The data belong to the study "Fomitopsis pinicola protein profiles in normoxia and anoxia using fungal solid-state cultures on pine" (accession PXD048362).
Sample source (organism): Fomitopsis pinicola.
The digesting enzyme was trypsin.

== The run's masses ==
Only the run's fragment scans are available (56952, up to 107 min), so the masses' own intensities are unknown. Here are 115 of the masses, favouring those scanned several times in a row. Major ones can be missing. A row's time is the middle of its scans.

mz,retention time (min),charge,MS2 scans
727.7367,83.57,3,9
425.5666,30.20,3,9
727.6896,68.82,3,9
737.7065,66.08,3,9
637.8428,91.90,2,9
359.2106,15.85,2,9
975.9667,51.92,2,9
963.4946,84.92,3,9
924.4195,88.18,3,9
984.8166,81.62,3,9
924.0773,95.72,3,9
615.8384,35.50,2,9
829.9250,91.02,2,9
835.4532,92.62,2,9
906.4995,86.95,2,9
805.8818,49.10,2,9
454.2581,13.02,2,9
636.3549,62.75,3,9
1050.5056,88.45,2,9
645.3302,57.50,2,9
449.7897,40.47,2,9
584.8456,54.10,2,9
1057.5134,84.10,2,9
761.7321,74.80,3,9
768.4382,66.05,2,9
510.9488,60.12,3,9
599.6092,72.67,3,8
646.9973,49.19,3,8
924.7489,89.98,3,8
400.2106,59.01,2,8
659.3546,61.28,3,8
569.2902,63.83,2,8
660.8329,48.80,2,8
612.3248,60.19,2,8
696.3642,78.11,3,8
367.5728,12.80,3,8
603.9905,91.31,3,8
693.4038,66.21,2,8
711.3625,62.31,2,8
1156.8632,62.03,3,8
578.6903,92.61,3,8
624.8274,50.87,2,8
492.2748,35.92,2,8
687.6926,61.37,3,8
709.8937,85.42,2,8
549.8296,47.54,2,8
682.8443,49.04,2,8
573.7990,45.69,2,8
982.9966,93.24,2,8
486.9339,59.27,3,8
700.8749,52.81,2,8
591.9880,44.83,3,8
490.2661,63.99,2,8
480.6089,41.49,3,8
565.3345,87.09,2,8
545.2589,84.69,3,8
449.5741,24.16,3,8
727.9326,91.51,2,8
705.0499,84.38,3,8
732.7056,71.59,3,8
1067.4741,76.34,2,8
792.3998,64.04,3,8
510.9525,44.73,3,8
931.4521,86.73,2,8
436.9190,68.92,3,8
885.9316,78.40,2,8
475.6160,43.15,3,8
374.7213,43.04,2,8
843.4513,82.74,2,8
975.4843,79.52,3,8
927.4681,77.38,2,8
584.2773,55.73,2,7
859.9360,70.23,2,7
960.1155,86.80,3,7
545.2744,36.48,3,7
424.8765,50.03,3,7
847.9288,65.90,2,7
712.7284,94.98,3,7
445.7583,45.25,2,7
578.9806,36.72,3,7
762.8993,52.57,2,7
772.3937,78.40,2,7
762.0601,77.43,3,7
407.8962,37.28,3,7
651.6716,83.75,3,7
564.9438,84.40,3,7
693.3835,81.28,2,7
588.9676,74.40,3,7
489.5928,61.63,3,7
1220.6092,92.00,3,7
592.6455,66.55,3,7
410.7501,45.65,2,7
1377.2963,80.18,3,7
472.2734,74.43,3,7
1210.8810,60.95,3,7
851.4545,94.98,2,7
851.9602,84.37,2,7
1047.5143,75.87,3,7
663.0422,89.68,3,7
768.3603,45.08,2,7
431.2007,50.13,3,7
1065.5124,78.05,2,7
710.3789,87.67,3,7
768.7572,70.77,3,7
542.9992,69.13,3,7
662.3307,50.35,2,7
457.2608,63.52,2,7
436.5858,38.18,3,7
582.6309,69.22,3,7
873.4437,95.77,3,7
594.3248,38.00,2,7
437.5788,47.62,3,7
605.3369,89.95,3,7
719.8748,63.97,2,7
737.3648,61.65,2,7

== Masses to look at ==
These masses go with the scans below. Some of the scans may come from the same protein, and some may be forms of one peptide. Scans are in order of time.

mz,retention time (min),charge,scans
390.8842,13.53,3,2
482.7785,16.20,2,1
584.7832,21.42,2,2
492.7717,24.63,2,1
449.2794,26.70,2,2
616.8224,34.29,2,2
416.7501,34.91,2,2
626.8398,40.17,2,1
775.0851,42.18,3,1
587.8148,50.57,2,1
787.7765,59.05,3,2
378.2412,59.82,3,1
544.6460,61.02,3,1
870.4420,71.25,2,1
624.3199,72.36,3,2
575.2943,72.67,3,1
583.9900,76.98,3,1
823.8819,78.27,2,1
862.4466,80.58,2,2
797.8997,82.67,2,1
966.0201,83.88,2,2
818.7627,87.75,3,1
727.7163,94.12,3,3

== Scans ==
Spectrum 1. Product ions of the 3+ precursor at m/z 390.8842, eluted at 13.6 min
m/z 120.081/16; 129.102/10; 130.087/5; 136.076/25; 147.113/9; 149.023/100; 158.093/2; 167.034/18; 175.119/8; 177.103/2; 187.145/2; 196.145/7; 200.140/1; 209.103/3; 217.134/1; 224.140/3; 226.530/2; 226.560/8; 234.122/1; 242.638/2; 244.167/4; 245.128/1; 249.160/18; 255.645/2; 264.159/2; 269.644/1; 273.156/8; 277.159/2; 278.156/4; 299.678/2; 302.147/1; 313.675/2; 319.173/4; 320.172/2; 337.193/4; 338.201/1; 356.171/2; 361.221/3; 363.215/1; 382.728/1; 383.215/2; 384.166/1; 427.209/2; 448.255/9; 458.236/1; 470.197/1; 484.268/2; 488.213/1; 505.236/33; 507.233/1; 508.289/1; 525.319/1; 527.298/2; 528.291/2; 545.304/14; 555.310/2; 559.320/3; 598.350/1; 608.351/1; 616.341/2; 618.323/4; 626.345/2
Ranking:
* KAHFAAPSSVR: 99%
Source protein: KOW domain-containing protein (FOMPIDRAFT_1154752, S8G7B9, Fomitopsis schrenkii)
Peak labels:
120.08 → imm(F)
545.30 → y5+
448.26 → y4+
175.12 → y1+
273.16 → y5++
278.16 → b5++
361.22 → y3+
313.68 → b6++
158.09 → y1-NH3+
527.30 → y5-H2O+
484.27 → b4+
616.34 → y6+
242.64 → b4++
626.35 → b6+
555.31 → b5+
320.17 → b3-NH3+
427.21 → int. AHFA
356.17 → int. AHF
234.12 → b4-NH3++
598.35 → a6+
269.64 → b5-NH3++
200.14 → b2+

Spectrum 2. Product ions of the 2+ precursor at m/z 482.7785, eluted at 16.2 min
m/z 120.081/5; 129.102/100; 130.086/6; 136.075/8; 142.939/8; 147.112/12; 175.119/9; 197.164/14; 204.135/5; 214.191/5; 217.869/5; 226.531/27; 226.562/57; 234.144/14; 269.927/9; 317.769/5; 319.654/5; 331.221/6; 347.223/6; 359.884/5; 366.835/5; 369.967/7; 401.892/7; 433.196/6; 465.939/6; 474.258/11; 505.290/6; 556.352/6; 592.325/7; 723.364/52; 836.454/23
Ranking:
* KIMSSALSK: 99%
Source protein: KOW domain-containing protein (FOMPIDRAFT_1154752, S8G7B9, Fomitopsis schrenkii)
Peak labels:
129.10 → y1-H2O+
723.36 → y7+
836.45 → y8+
234.14 → y2+
147.11 → y1+
474.26 → parent-NH3++
592.33 → y6+
505.29 → y5+
130.09 → y1-NH3+
347.22 → y3+
214.19 → a2+

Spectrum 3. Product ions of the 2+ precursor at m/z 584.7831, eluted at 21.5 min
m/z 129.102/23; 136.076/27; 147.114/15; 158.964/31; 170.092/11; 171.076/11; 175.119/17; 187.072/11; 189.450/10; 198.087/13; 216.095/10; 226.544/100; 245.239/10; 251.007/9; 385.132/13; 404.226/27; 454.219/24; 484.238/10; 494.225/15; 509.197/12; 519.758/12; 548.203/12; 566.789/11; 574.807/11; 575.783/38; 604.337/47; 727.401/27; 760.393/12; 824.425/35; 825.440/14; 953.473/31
Ranking:
* QSEGYSIQTR: 99%
Source protein: Proteasome subunit beta (FOMPIDRAFT_162367, S8FA94, Fomitopsis schrenkii)
Peak labels:
604.34 → y5+
575.78 → parent-H2O++
824.43 → y7+
953.47 → y8+
136.08 → imm(Y)
404.23 → y3+
175.12 → y1+
198.09 → b2-H2O+
385.13 → b4-NH3+
548.20 → b5-NH3+
187.07 → int. EG
216.10 → b2+

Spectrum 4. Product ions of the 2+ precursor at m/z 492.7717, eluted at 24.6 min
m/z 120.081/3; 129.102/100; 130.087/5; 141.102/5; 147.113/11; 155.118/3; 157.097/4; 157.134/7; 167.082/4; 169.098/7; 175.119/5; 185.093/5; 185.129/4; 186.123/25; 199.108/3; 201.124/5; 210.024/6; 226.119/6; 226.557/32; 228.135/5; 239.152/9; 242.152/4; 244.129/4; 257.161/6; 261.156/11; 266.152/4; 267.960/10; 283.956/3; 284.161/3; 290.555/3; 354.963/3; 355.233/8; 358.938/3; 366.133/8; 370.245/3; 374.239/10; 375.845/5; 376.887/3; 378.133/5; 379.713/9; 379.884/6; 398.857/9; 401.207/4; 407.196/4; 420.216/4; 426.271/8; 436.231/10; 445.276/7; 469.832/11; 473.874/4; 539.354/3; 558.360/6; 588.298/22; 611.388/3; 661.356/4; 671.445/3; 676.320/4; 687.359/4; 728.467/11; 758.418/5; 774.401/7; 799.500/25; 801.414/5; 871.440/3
Ranking:
* IPSVPSEGAK: 85%
Source protein: S1 motif domain-containing protein (FOMPIDRAFT_1030975, S8E3E3, Fomitopsis schrenkii)
Peak labels:
129.10 → y1-H2O+
588.30 → y6+
147.11 → y1+
436.23 → y9++
774.40 → y8+
201.12 → y2-NH3+
130.09 → y1-NH3+
687.36 → y7+
871.44 → y9+
Further peaks fit a co-eluting peptide: GKAGLLALNK (2+, m/z 492.81): b2+ 186.12, b3+ 257.16, y2+ 261.16, y3+ 374.24, y4+ 445.28, y5+ 558.36, b7+ 611.39, y6+ 671.45, y7+ 728.47, y8+ 799.50

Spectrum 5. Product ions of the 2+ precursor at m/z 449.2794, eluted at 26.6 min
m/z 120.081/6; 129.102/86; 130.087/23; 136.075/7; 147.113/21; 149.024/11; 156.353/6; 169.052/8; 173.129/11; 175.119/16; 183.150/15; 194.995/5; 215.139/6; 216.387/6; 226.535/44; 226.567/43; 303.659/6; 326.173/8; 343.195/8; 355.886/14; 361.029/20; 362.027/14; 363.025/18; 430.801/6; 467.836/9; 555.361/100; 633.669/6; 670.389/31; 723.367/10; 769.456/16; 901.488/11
Ranking:
* KVDPLGLR: 99%
Source protein: dynamin GTPase (FOMPIDRAFT_1023297, S8FT84, Fomitopsis schrenkii)
Peak labels:
555.36 → y5+
670.39 → y6+
769.46 → y7+
175.12 → y1+
326.17 → b3-NH3+
343.20 → b3+

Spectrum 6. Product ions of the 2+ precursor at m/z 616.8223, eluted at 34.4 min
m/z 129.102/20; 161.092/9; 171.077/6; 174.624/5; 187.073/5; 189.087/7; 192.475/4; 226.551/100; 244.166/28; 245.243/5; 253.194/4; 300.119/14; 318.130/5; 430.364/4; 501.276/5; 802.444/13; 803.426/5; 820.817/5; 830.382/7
Ranking:
* TSELSTIAADPK: 99%
Source protein: dynamin GTPase (FOMPIDRAFT_1023297, S8FT84, Fomitopsis schrenkii)
Peak labels:
244.17 → y2+
129.10 → y1-H2O+
300.12 → b3-H2O+
802.44 → y8+
161.09 → a2+
189.09 → b2+
171.08 → b2-H2O+
501.28 → y5+
318.13 → b3+
803.43 → b8+

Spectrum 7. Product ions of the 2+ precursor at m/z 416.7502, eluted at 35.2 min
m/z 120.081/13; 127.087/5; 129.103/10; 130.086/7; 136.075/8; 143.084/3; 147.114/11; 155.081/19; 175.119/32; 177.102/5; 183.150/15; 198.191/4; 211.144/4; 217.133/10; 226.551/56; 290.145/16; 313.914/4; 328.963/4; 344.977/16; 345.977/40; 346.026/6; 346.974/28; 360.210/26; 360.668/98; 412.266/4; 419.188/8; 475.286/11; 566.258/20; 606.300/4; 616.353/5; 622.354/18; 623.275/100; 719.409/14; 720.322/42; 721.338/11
Ranking:
* IPFTGAVK: 95%
Source protein: PITH domain-containing protein (FOMPIDRAFT_1062149, S8DVU1, Fomitopsis schrenkii)
Peak labels:
360.21 → y7++
622.35 → y6+
183.15 → a2+
719.41 → y7+
120.08 → imm(F)
475.29 → y5+
147.11 → y1+
129.10 → y1-H2O+
130.09 → y1-NH3+
211.14 → b2+

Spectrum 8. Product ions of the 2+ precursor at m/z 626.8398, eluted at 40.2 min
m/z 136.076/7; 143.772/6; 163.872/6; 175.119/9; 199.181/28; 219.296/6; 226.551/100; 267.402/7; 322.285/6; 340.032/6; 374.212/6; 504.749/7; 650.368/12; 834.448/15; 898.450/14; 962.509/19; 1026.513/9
Ranking:
* LIQTM(ox)LYAQR: 99%
Source protein: Proteasome subunit beta (FOMPIDRAFT_162367, S8FA94, Fomitopsis schrenkii)
Peak labels:
199.18 → a2+
962.51 → y8-CH4SO+
834.45 → y7-CH4SO+
898.45 → y7+
650.37 → y5+
1026.51 → y8+
175.12 → y1+
504.75 → y8-H2O++
136.08 → imm(Y)
374.21 → y3+

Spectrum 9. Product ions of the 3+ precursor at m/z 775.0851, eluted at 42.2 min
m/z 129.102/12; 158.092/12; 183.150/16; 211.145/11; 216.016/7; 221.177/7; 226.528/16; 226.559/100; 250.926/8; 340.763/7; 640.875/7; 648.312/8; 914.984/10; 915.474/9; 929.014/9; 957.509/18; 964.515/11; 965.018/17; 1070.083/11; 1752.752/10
Ranking:
* NAPIVSNVTSSPAKPVLSNASNR: 60%
Source protein: ubiquitinyl hydrolase 1 (FOMPIDRAFT_72574, S8E7A4, Fomitopsis schrenkii), if the peptide is right
Peak labels:
957.51 → y9+
965.02 → y19++ isotope
158.09 → a2+
964.52 → y19++
914.98 → y18++
648.31 → y6+

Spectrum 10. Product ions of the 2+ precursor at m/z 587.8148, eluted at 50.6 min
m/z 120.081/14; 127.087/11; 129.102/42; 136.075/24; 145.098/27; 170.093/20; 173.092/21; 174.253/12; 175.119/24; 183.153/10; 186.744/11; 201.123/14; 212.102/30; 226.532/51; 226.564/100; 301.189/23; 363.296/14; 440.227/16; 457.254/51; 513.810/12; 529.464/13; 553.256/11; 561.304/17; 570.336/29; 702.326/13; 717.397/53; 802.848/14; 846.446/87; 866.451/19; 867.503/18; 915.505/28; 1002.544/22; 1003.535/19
Ranking:
* ATGVEFLPNAR: 99%
Source protein: Glucose-methanol-choline oxidoreductase N-terminal domain-containing protein (FOMPIDRAFT_156775, S8E633, Fomitopsis schrenkii)
Peak labels:
846.45 → y7+
717.40 → y6+
457.25 → y4+
212.10 → b3-H2O+
570.34 → y5+
145.10 → a2+
175.12 → y1+
1002.54 → y9+
173.09 → b2+
440.23 → y4-NH3+
120.08 → imm(F)

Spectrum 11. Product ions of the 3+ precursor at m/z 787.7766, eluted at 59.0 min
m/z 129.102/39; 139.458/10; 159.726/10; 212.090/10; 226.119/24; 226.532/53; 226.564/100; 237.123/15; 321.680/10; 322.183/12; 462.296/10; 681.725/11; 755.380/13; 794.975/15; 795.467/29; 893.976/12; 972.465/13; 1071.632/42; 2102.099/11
Ranking:
* DKSNGATVPIGIHPSNVVITTIK: 60%
Source protein: KOW domain-containing protein (FOMPIDRAFT_1154752, S8G7B9, Fomitopsis schrenkii), if the peptide is right
Peak labels:
1071.63 → y10+
129.10 → y1-H2O+
226.12 → b2-H2O+
794.98 → y15++
755.38 → b8-H2O+
893.98 → b18++
2102.10 → b21+
462.30 → y4+

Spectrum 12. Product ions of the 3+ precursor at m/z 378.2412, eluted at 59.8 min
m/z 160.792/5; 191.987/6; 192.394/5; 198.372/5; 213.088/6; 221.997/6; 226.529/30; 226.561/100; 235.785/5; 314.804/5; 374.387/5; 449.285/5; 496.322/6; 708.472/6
Ranking:
* VPDILVVHLK: 60%
Source protein: ubiquitinyl hydrolase 1 (FOMPIDRAFT_72574, S8E7A4, Fomitopsis schrenkii), if the peptide is right
Peak labels:
708.47 → y6+
496.32 → y4+

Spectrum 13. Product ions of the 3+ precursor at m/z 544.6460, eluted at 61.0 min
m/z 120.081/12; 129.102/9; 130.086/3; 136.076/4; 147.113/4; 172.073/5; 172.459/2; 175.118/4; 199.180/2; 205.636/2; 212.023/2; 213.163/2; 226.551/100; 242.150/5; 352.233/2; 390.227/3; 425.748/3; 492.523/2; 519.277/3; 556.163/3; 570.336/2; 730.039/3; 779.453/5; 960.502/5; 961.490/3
Ranking:
* AAVLQLGEAPGHLLSR: 90%
Source protein: Zn(2)-C6 fungal-type domain-containing protein (FOMPIDRAFT_1112959, S8FUB3, Fomitopsis schrenkii)
Peak labels:
779.45 → y7+
242.15 → b3+
175.12 → y1+
425.75 → y8++
390.23 → y7++

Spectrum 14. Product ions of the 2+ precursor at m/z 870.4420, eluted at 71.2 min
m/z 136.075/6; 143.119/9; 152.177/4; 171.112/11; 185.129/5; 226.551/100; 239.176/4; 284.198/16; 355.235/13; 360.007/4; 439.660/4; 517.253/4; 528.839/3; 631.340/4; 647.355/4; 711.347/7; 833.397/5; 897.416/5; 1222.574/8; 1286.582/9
Ranking:
* AVLAVNGFAADGNM(ox)FVK: 90%
Source protein: Proteasome subunit beta (FOMPIDRAFT_162367, S8FA94, Fomitopsis schrenkii)
Peak labels:
284.20 → b3+
355.24 → b4+
171.11 → b2+
143.12 → a2+
1286.58 → y12+
711.35 → y6+
897.42 → y8+
647.36 → y6-CH4SO+

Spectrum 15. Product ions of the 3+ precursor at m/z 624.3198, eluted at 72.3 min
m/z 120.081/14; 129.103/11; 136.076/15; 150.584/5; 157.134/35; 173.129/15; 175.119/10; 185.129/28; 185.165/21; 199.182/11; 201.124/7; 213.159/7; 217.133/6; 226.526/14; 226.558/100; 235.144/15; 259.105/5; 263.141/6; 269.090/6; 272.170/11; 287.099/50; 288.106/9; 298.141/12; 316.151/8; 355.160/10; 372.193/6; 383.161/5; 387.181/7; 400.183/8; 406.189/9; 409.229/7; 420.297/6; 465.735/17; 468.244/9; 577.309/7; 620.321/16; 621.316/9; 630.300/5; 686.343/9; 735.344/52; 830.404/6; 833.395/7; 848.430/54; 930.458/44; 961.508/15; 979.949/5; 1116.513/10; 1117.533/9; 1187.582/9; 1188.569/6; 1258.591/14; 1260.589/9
Ranking:
* ALIDSIAAGEPFNYHPR: 99%
Source protein: dynamin GTPase (FOMPIDRAFT_1023297, S8FT84, Fomitopsis schrenkii)
Peak labels:
930.46 → y7+
157.13 → a2+
185.13 → b2+
465.74 → y7++
136.08 → imm(Y)
120.08 → imm(F)
1258.59 → y11+
298.14 → int. IDS-H2O
272.17 → y2+
1116.51 → y9+
175.12 → y1+
355.16 → int. AGEP
1187.58 → y10+
686.34 → y5+
316.15 → int. IDS
833.40 → y6+
409.23 → y3+
Further peaks fit a co-eluting peptide: DGNLLDTLC(cam)AR (2+, m/z 624.31): b3+ 287.10, b4+ 400.18, y3+ 406.19, y5+ 620.32, y6+ 735.34, y7+ 848.43, y8+ 961.51

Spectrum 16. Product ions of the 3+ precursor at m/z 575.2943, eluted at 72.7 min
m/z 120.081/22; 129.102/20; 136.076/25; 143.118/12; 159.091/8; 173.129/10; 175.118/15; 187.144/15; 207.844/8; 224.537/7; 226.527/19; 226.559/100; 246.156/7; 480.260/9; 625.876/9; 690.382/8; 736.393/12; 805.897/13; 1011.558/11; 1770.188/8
Ranking:
* LGSYEYFKDVLYAR: 90%
Source protein: Mitochondrial carrier (FOMPIDRAFT_1034659, S8EM84, Fomitopsis schrenkii)
Peak labels:
136.08 → imm(Y)
120.08 → imm(F)
175.12 → y1+
805.90 → y13++
143.12 → a2+
736.39 → y6+
1011.56 → y8+
246.16 → y2+

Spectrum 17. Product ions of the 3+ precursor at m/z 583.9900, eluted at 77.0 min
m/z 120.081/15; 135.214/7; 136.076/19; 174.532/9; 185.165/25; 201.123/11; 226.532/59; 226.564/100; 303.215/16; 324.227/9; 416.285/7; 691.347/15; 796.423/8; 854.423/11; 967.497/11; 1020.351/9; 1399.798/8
Ranking:
* VLTVLEQLYWSDKR: 90%
Source protein: dynamin GTPase (FOMPIDRAFT_1023297, S8FT84, Fomitopsis schrenkii)
Peak labels:
185.17 → a2+
136.08 → imm(Y)
303.22 → y2+
691.35 → y5+
854.42 → y6+
967.50 → y7+

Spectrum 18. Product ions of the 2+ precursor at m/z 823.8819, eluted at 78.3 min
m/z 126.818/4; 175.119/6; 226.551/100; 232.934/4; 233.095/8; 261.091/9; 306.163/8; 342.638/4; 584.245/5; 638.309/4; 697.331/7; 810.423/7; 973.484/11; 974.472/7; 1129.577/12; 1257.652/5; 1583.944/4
Ranking:
* MEEQGVYLIYDMR: 99%
Source protein: Uncharacterized protein (FOMPIDRAFT_100795, S8DSN1, Fomitopsis schrenkii)
Peak labels:
1129.58 → y9+
973.48 → y7+
261.09 → b2+
233.10 → a2+
306.16 → y2+
810.42 → y6+
697.33 → y5+
175.12 → y1+
584.25 → y4+
1257.65 → y10+

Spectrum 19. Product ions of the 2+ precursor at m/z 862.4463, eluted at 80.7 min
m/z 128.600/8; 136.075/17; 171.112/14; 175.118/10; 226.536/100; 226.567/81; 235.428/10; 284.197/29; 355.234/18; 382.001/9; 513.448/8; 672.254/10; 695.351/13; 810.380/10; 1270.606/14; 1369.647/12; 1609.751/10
Relative to scan 14, the neutral mass is about 15.99 Da lighter. Recurring here: scan 14's b2+, b3+ and b4+. Moved by the same mass: that scan's y6+ to 695.35, y12+ to 1270.61.
Ranking:
* AVLAVNGFAADGNMFVK: 90%
Source protein: Proteasome subunit beta (FOMPIDRAFT_162367, S8FA94, Fomitopsis schrenkii)
Peak labels:
284.20 → b3+
355.23 → b4+
1270.61 → y12+
171.11 → b2+
695.35 → y6+
1369.65 → y13+
810.38 → y7+

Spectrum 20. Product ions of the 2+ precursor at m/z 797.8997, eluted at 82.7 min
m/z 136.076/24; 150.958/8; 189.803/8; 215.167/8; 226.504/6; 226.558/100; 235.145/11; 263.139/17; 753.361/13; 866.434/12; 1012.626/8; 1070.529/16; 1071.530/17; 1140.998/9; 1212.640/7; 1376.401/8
Ranking:
* VYYVGFIGTFSGER: 90%
Source protein: PITH domain-containing protein (FOMPIDRAFT_1062149, S8DVU1, Fomitopsis schrenkii)
Peak labels:
136.08 → imm(Y)
1071.53 → y10+ isotope
263.14 → b2+
1070.53 → y10+
753.36 → y7+
866.43 → y8+
235.15 → a2+

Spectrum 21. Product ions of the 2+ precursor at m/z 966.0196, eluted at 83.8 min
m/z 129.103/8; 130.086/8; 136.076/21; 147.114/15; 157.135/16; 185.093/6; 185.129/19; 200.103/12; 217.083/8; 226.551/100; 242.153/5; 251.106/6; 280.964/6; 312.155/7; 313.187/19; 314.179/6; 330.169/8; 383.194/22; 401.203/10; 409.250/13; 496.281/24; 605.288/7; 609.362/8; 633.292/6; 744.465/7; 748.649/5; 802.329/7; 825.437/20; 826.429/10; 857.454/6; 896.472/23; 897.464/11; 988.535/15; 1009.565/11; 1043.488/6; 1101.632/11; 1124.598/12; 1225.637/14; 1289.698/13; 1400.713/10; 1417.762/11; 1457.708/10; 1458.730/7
Ranking:
* AIESIQSTIEDAGGSLVIK: 90%
Source protein: S1 motif domain-containing protein (FOMPIDRAFT_1030975, S8E3E3, Fomitopsis schrenkii)
Peak labels:
496.28 → b5-H2O+
383.19 → b4-H2O+
185.13 → b2+
157.14 → a2+
988.54 → y10+
147.11 → y1+
1289.70 → y13+
1417.76 → y14+
401.20 → b4+
330.17 → int. IES
129.10 → y1-H2O+
130.09 → y1-NH3+
312.16 → int. IES-H2O
744.47 → y8+

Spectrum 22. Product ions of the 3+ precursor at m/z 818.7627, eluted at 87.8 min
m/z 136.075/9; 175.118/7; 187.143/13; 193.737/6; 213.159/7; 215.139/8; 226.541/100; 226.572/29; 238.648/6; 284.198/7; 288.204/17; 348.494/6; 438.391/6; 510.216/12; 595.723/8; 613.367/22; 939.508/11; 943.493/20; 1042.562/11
Ranking:
* TLTDLNLSVPATDAVSNEPIDLR: 90%
Source protein: dynamin GTPase (FOMPIDRAFT_1023297, S8FT84, Fomitopsis schrenkii)
Peak labels:
613.37 → y5+
943.49 → y8+
288.20 → y2+
187.14 → a2+
939.51 → b9-H2O+
1042.56 → y9+
215.14 → b2+
175.12 → y1+

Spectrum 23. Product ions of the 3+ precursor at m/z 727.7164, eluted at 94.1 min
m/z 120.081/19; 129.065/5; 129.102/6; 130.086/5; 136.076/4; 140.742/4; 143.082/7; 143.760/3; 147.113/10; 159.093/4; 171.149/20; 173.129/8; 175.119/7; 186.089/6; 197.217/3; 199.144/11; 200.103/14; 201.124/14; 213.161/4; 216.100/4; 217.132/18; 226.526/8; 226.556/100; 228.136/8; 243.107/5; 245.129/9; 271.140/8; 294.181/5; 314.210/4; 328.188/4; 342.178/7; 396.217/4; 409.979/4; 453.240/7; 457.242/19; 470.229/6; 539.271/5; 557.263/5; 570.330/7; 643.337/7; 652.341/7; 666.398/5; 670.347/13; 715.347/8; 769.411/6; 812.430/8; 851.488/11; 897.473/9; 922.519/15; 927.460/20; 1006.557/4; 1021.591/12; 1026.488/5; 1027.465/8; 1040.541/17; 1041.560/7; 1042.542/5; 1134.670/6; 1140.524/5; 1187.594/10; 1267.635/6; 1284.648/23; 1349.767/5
Ranking:
* AAGAAQSLVQPFLDNQIYFK: 99%
Source protein: Proteasome subunit beta (FOMPIDRAFT_162367, S8FA94, Fomitopsis schrenkii)
Peak labels:
1284.65 → y10+
927.46 → y7+
457.24 → y3+
120.08 → imm(F)
1040.54 → y8+
200.10 → b3+
670.35 → b8+
1187.59 → y9+
147.11 → y1+
897.47 → b10+
812.43 → y6+
271.14 → b4+
342.18 → b5+
652.34 → b8-H2O+
143.08 → b2+
570.33 → y4+
470.23 → b6+
769.41 → b9+
1267.64 → y10-NH3+
129.10 → y1-H2O+
557.26 → b7+
294.18 → y2+
130.09 → y1-NH3+
136.08 → imm(Y)
Further peaks fit a co-eluting peptide: VVEEFGGIDVLVANAGIALHR (3+, m/z 727.07): y1+ 175.12, b2+ 199.14, b3+ 328.19, y8+ 851.49, y9+ 922.52, y10+ 1021.59, y11+ 1134.67

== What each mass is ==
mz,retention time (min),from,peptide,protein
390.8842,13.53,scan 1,KAHFAAPSSVR,KOW domain-containing protein (S8G7B9)
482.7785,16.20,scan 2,KIMSSALSK,KOW domain-containing protein (S8G7B9)
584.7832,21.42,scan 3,QSEGYSIQTR,Proteasome subunit beta (S8FA94)
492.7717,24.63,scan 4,IPSVPSEGAK,S1 motif domain-containing protein (S8E3E3)
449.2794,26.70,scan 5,KVDPLGLR,dynamin GTPase (S8FT84)
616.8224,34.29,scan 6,TSELSTIAADPK,dynamin GTPase (S8FT84)
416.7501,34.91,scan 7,IPFTGAVK,PITH domain-containing protein (S8DVU1)
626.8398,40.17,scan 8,LIQTM(ox)LYAQR,Proteasome subunit beta (S8FA94)
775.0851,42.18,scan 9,NAPIVSNVTSSPAKPVLSNASNR (uncertain),"ubiquitinyl hydrolase 1 (S8E7A4), if the peptide is right"
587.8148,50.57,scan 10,ATGVEFLPNAR,Glucose-methanol-choline oxidoreductase N-terminal domain-containing protein (S8E633)
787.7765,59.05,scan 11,DKSNGATVPIGIHPSNVVITTIK (uncertain),"KOW domain-containing protein (S8G7B9), if the peptide is right"
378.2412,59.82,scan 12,VPDILVVHLK (uncertain),"ubiquitinyl hydrolase 1 (S8E7A4), if the peptide is right"
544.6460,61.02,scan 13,AAVLQLGEAPGHLLSR,Zn(2)-C6 fungal-type domain-containing protein (S8FUB3)
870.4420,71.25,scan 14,AVLAVNGFAADGNM(ox)FVK,Proteasome subunit beta (S8FA94)
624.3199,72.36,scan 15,ALIDSIAAGEPFNYHPR,dynamin GTPase (S8FT84)
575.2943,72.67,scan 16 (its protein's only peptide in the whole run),LGSYEYFKDVLYAR,Mitochondrial carrier (S8EM84) (rests on one peptide)
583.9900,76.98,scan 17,VLTVLEQLYWSDKR,dynamin GTPase (S8FT84)
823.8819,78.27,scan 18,MEEQGVYLIYDMR,Uncharacterized protein (S8DSN1)
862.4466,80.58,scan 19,AVLAVNGFAADGNMFVK,Proteasome subunit beta (S8FA94)
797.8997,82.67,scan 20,VYYVGFIGTFSGER,PITH domain-containing protein (S8DVU1)
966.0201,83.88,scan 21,AIESIQSTIEDAGGSLVIK,S1 motif domain-containing protein (S8E3E3)
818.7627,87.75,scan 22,TLTDLNLSVPATDAVSNEPIDLR,dynamin GTPase (S8FT84)
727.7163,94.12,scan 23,AAGAAQSLVQPFLDNQIYFK,Proteasome subunit beta (S8FA94)

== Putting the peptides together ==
- Scans 1 and 2: 2 peptides of KOW domain-containing protein (FOMPIDRAFT_1154752, S8G7B9, Fomitopsis schrenkii). These scans cover residues 16-26 and 28-36 of its 137 residues. Scan 11 may belong here too.
- Scans 3, 8, 14, 19 and 23: 4 peptides of Proteasome subunit beta (FOMPIDRAFT_162367, S8FA94, Fomitopsis schrenkii). These scans cover residues 41-50, 62-78, 103-112 and 149-168 of its 252 residues.
- Scans 4 and 21: 2 peptides of S1 motif domain-containing protein (FOMPIDRAFT_1030975, S8E3E3, Fomitopsis schrenkii). These scans cover residues 114-123 and 268-286 of its 324 residues.
- Scans 5, 6, 15, 17 and 22: 5 peptides of dynamin GTPase (FOMPIDRAFT_1023297, S8FT84, Fomitopsis schrenkii). These scans cover residues 314-336, 404-411, 575-600 and 640-656 of its 922 residues.
- Scans 7 and 20: 2 peptides of PITH domain-containing protein (FOMPIDRAFT_1062149, S8DVU1, Fomitopsis schrenkii). These scans cover residues 78-85 and 165-178 of its 208 residues.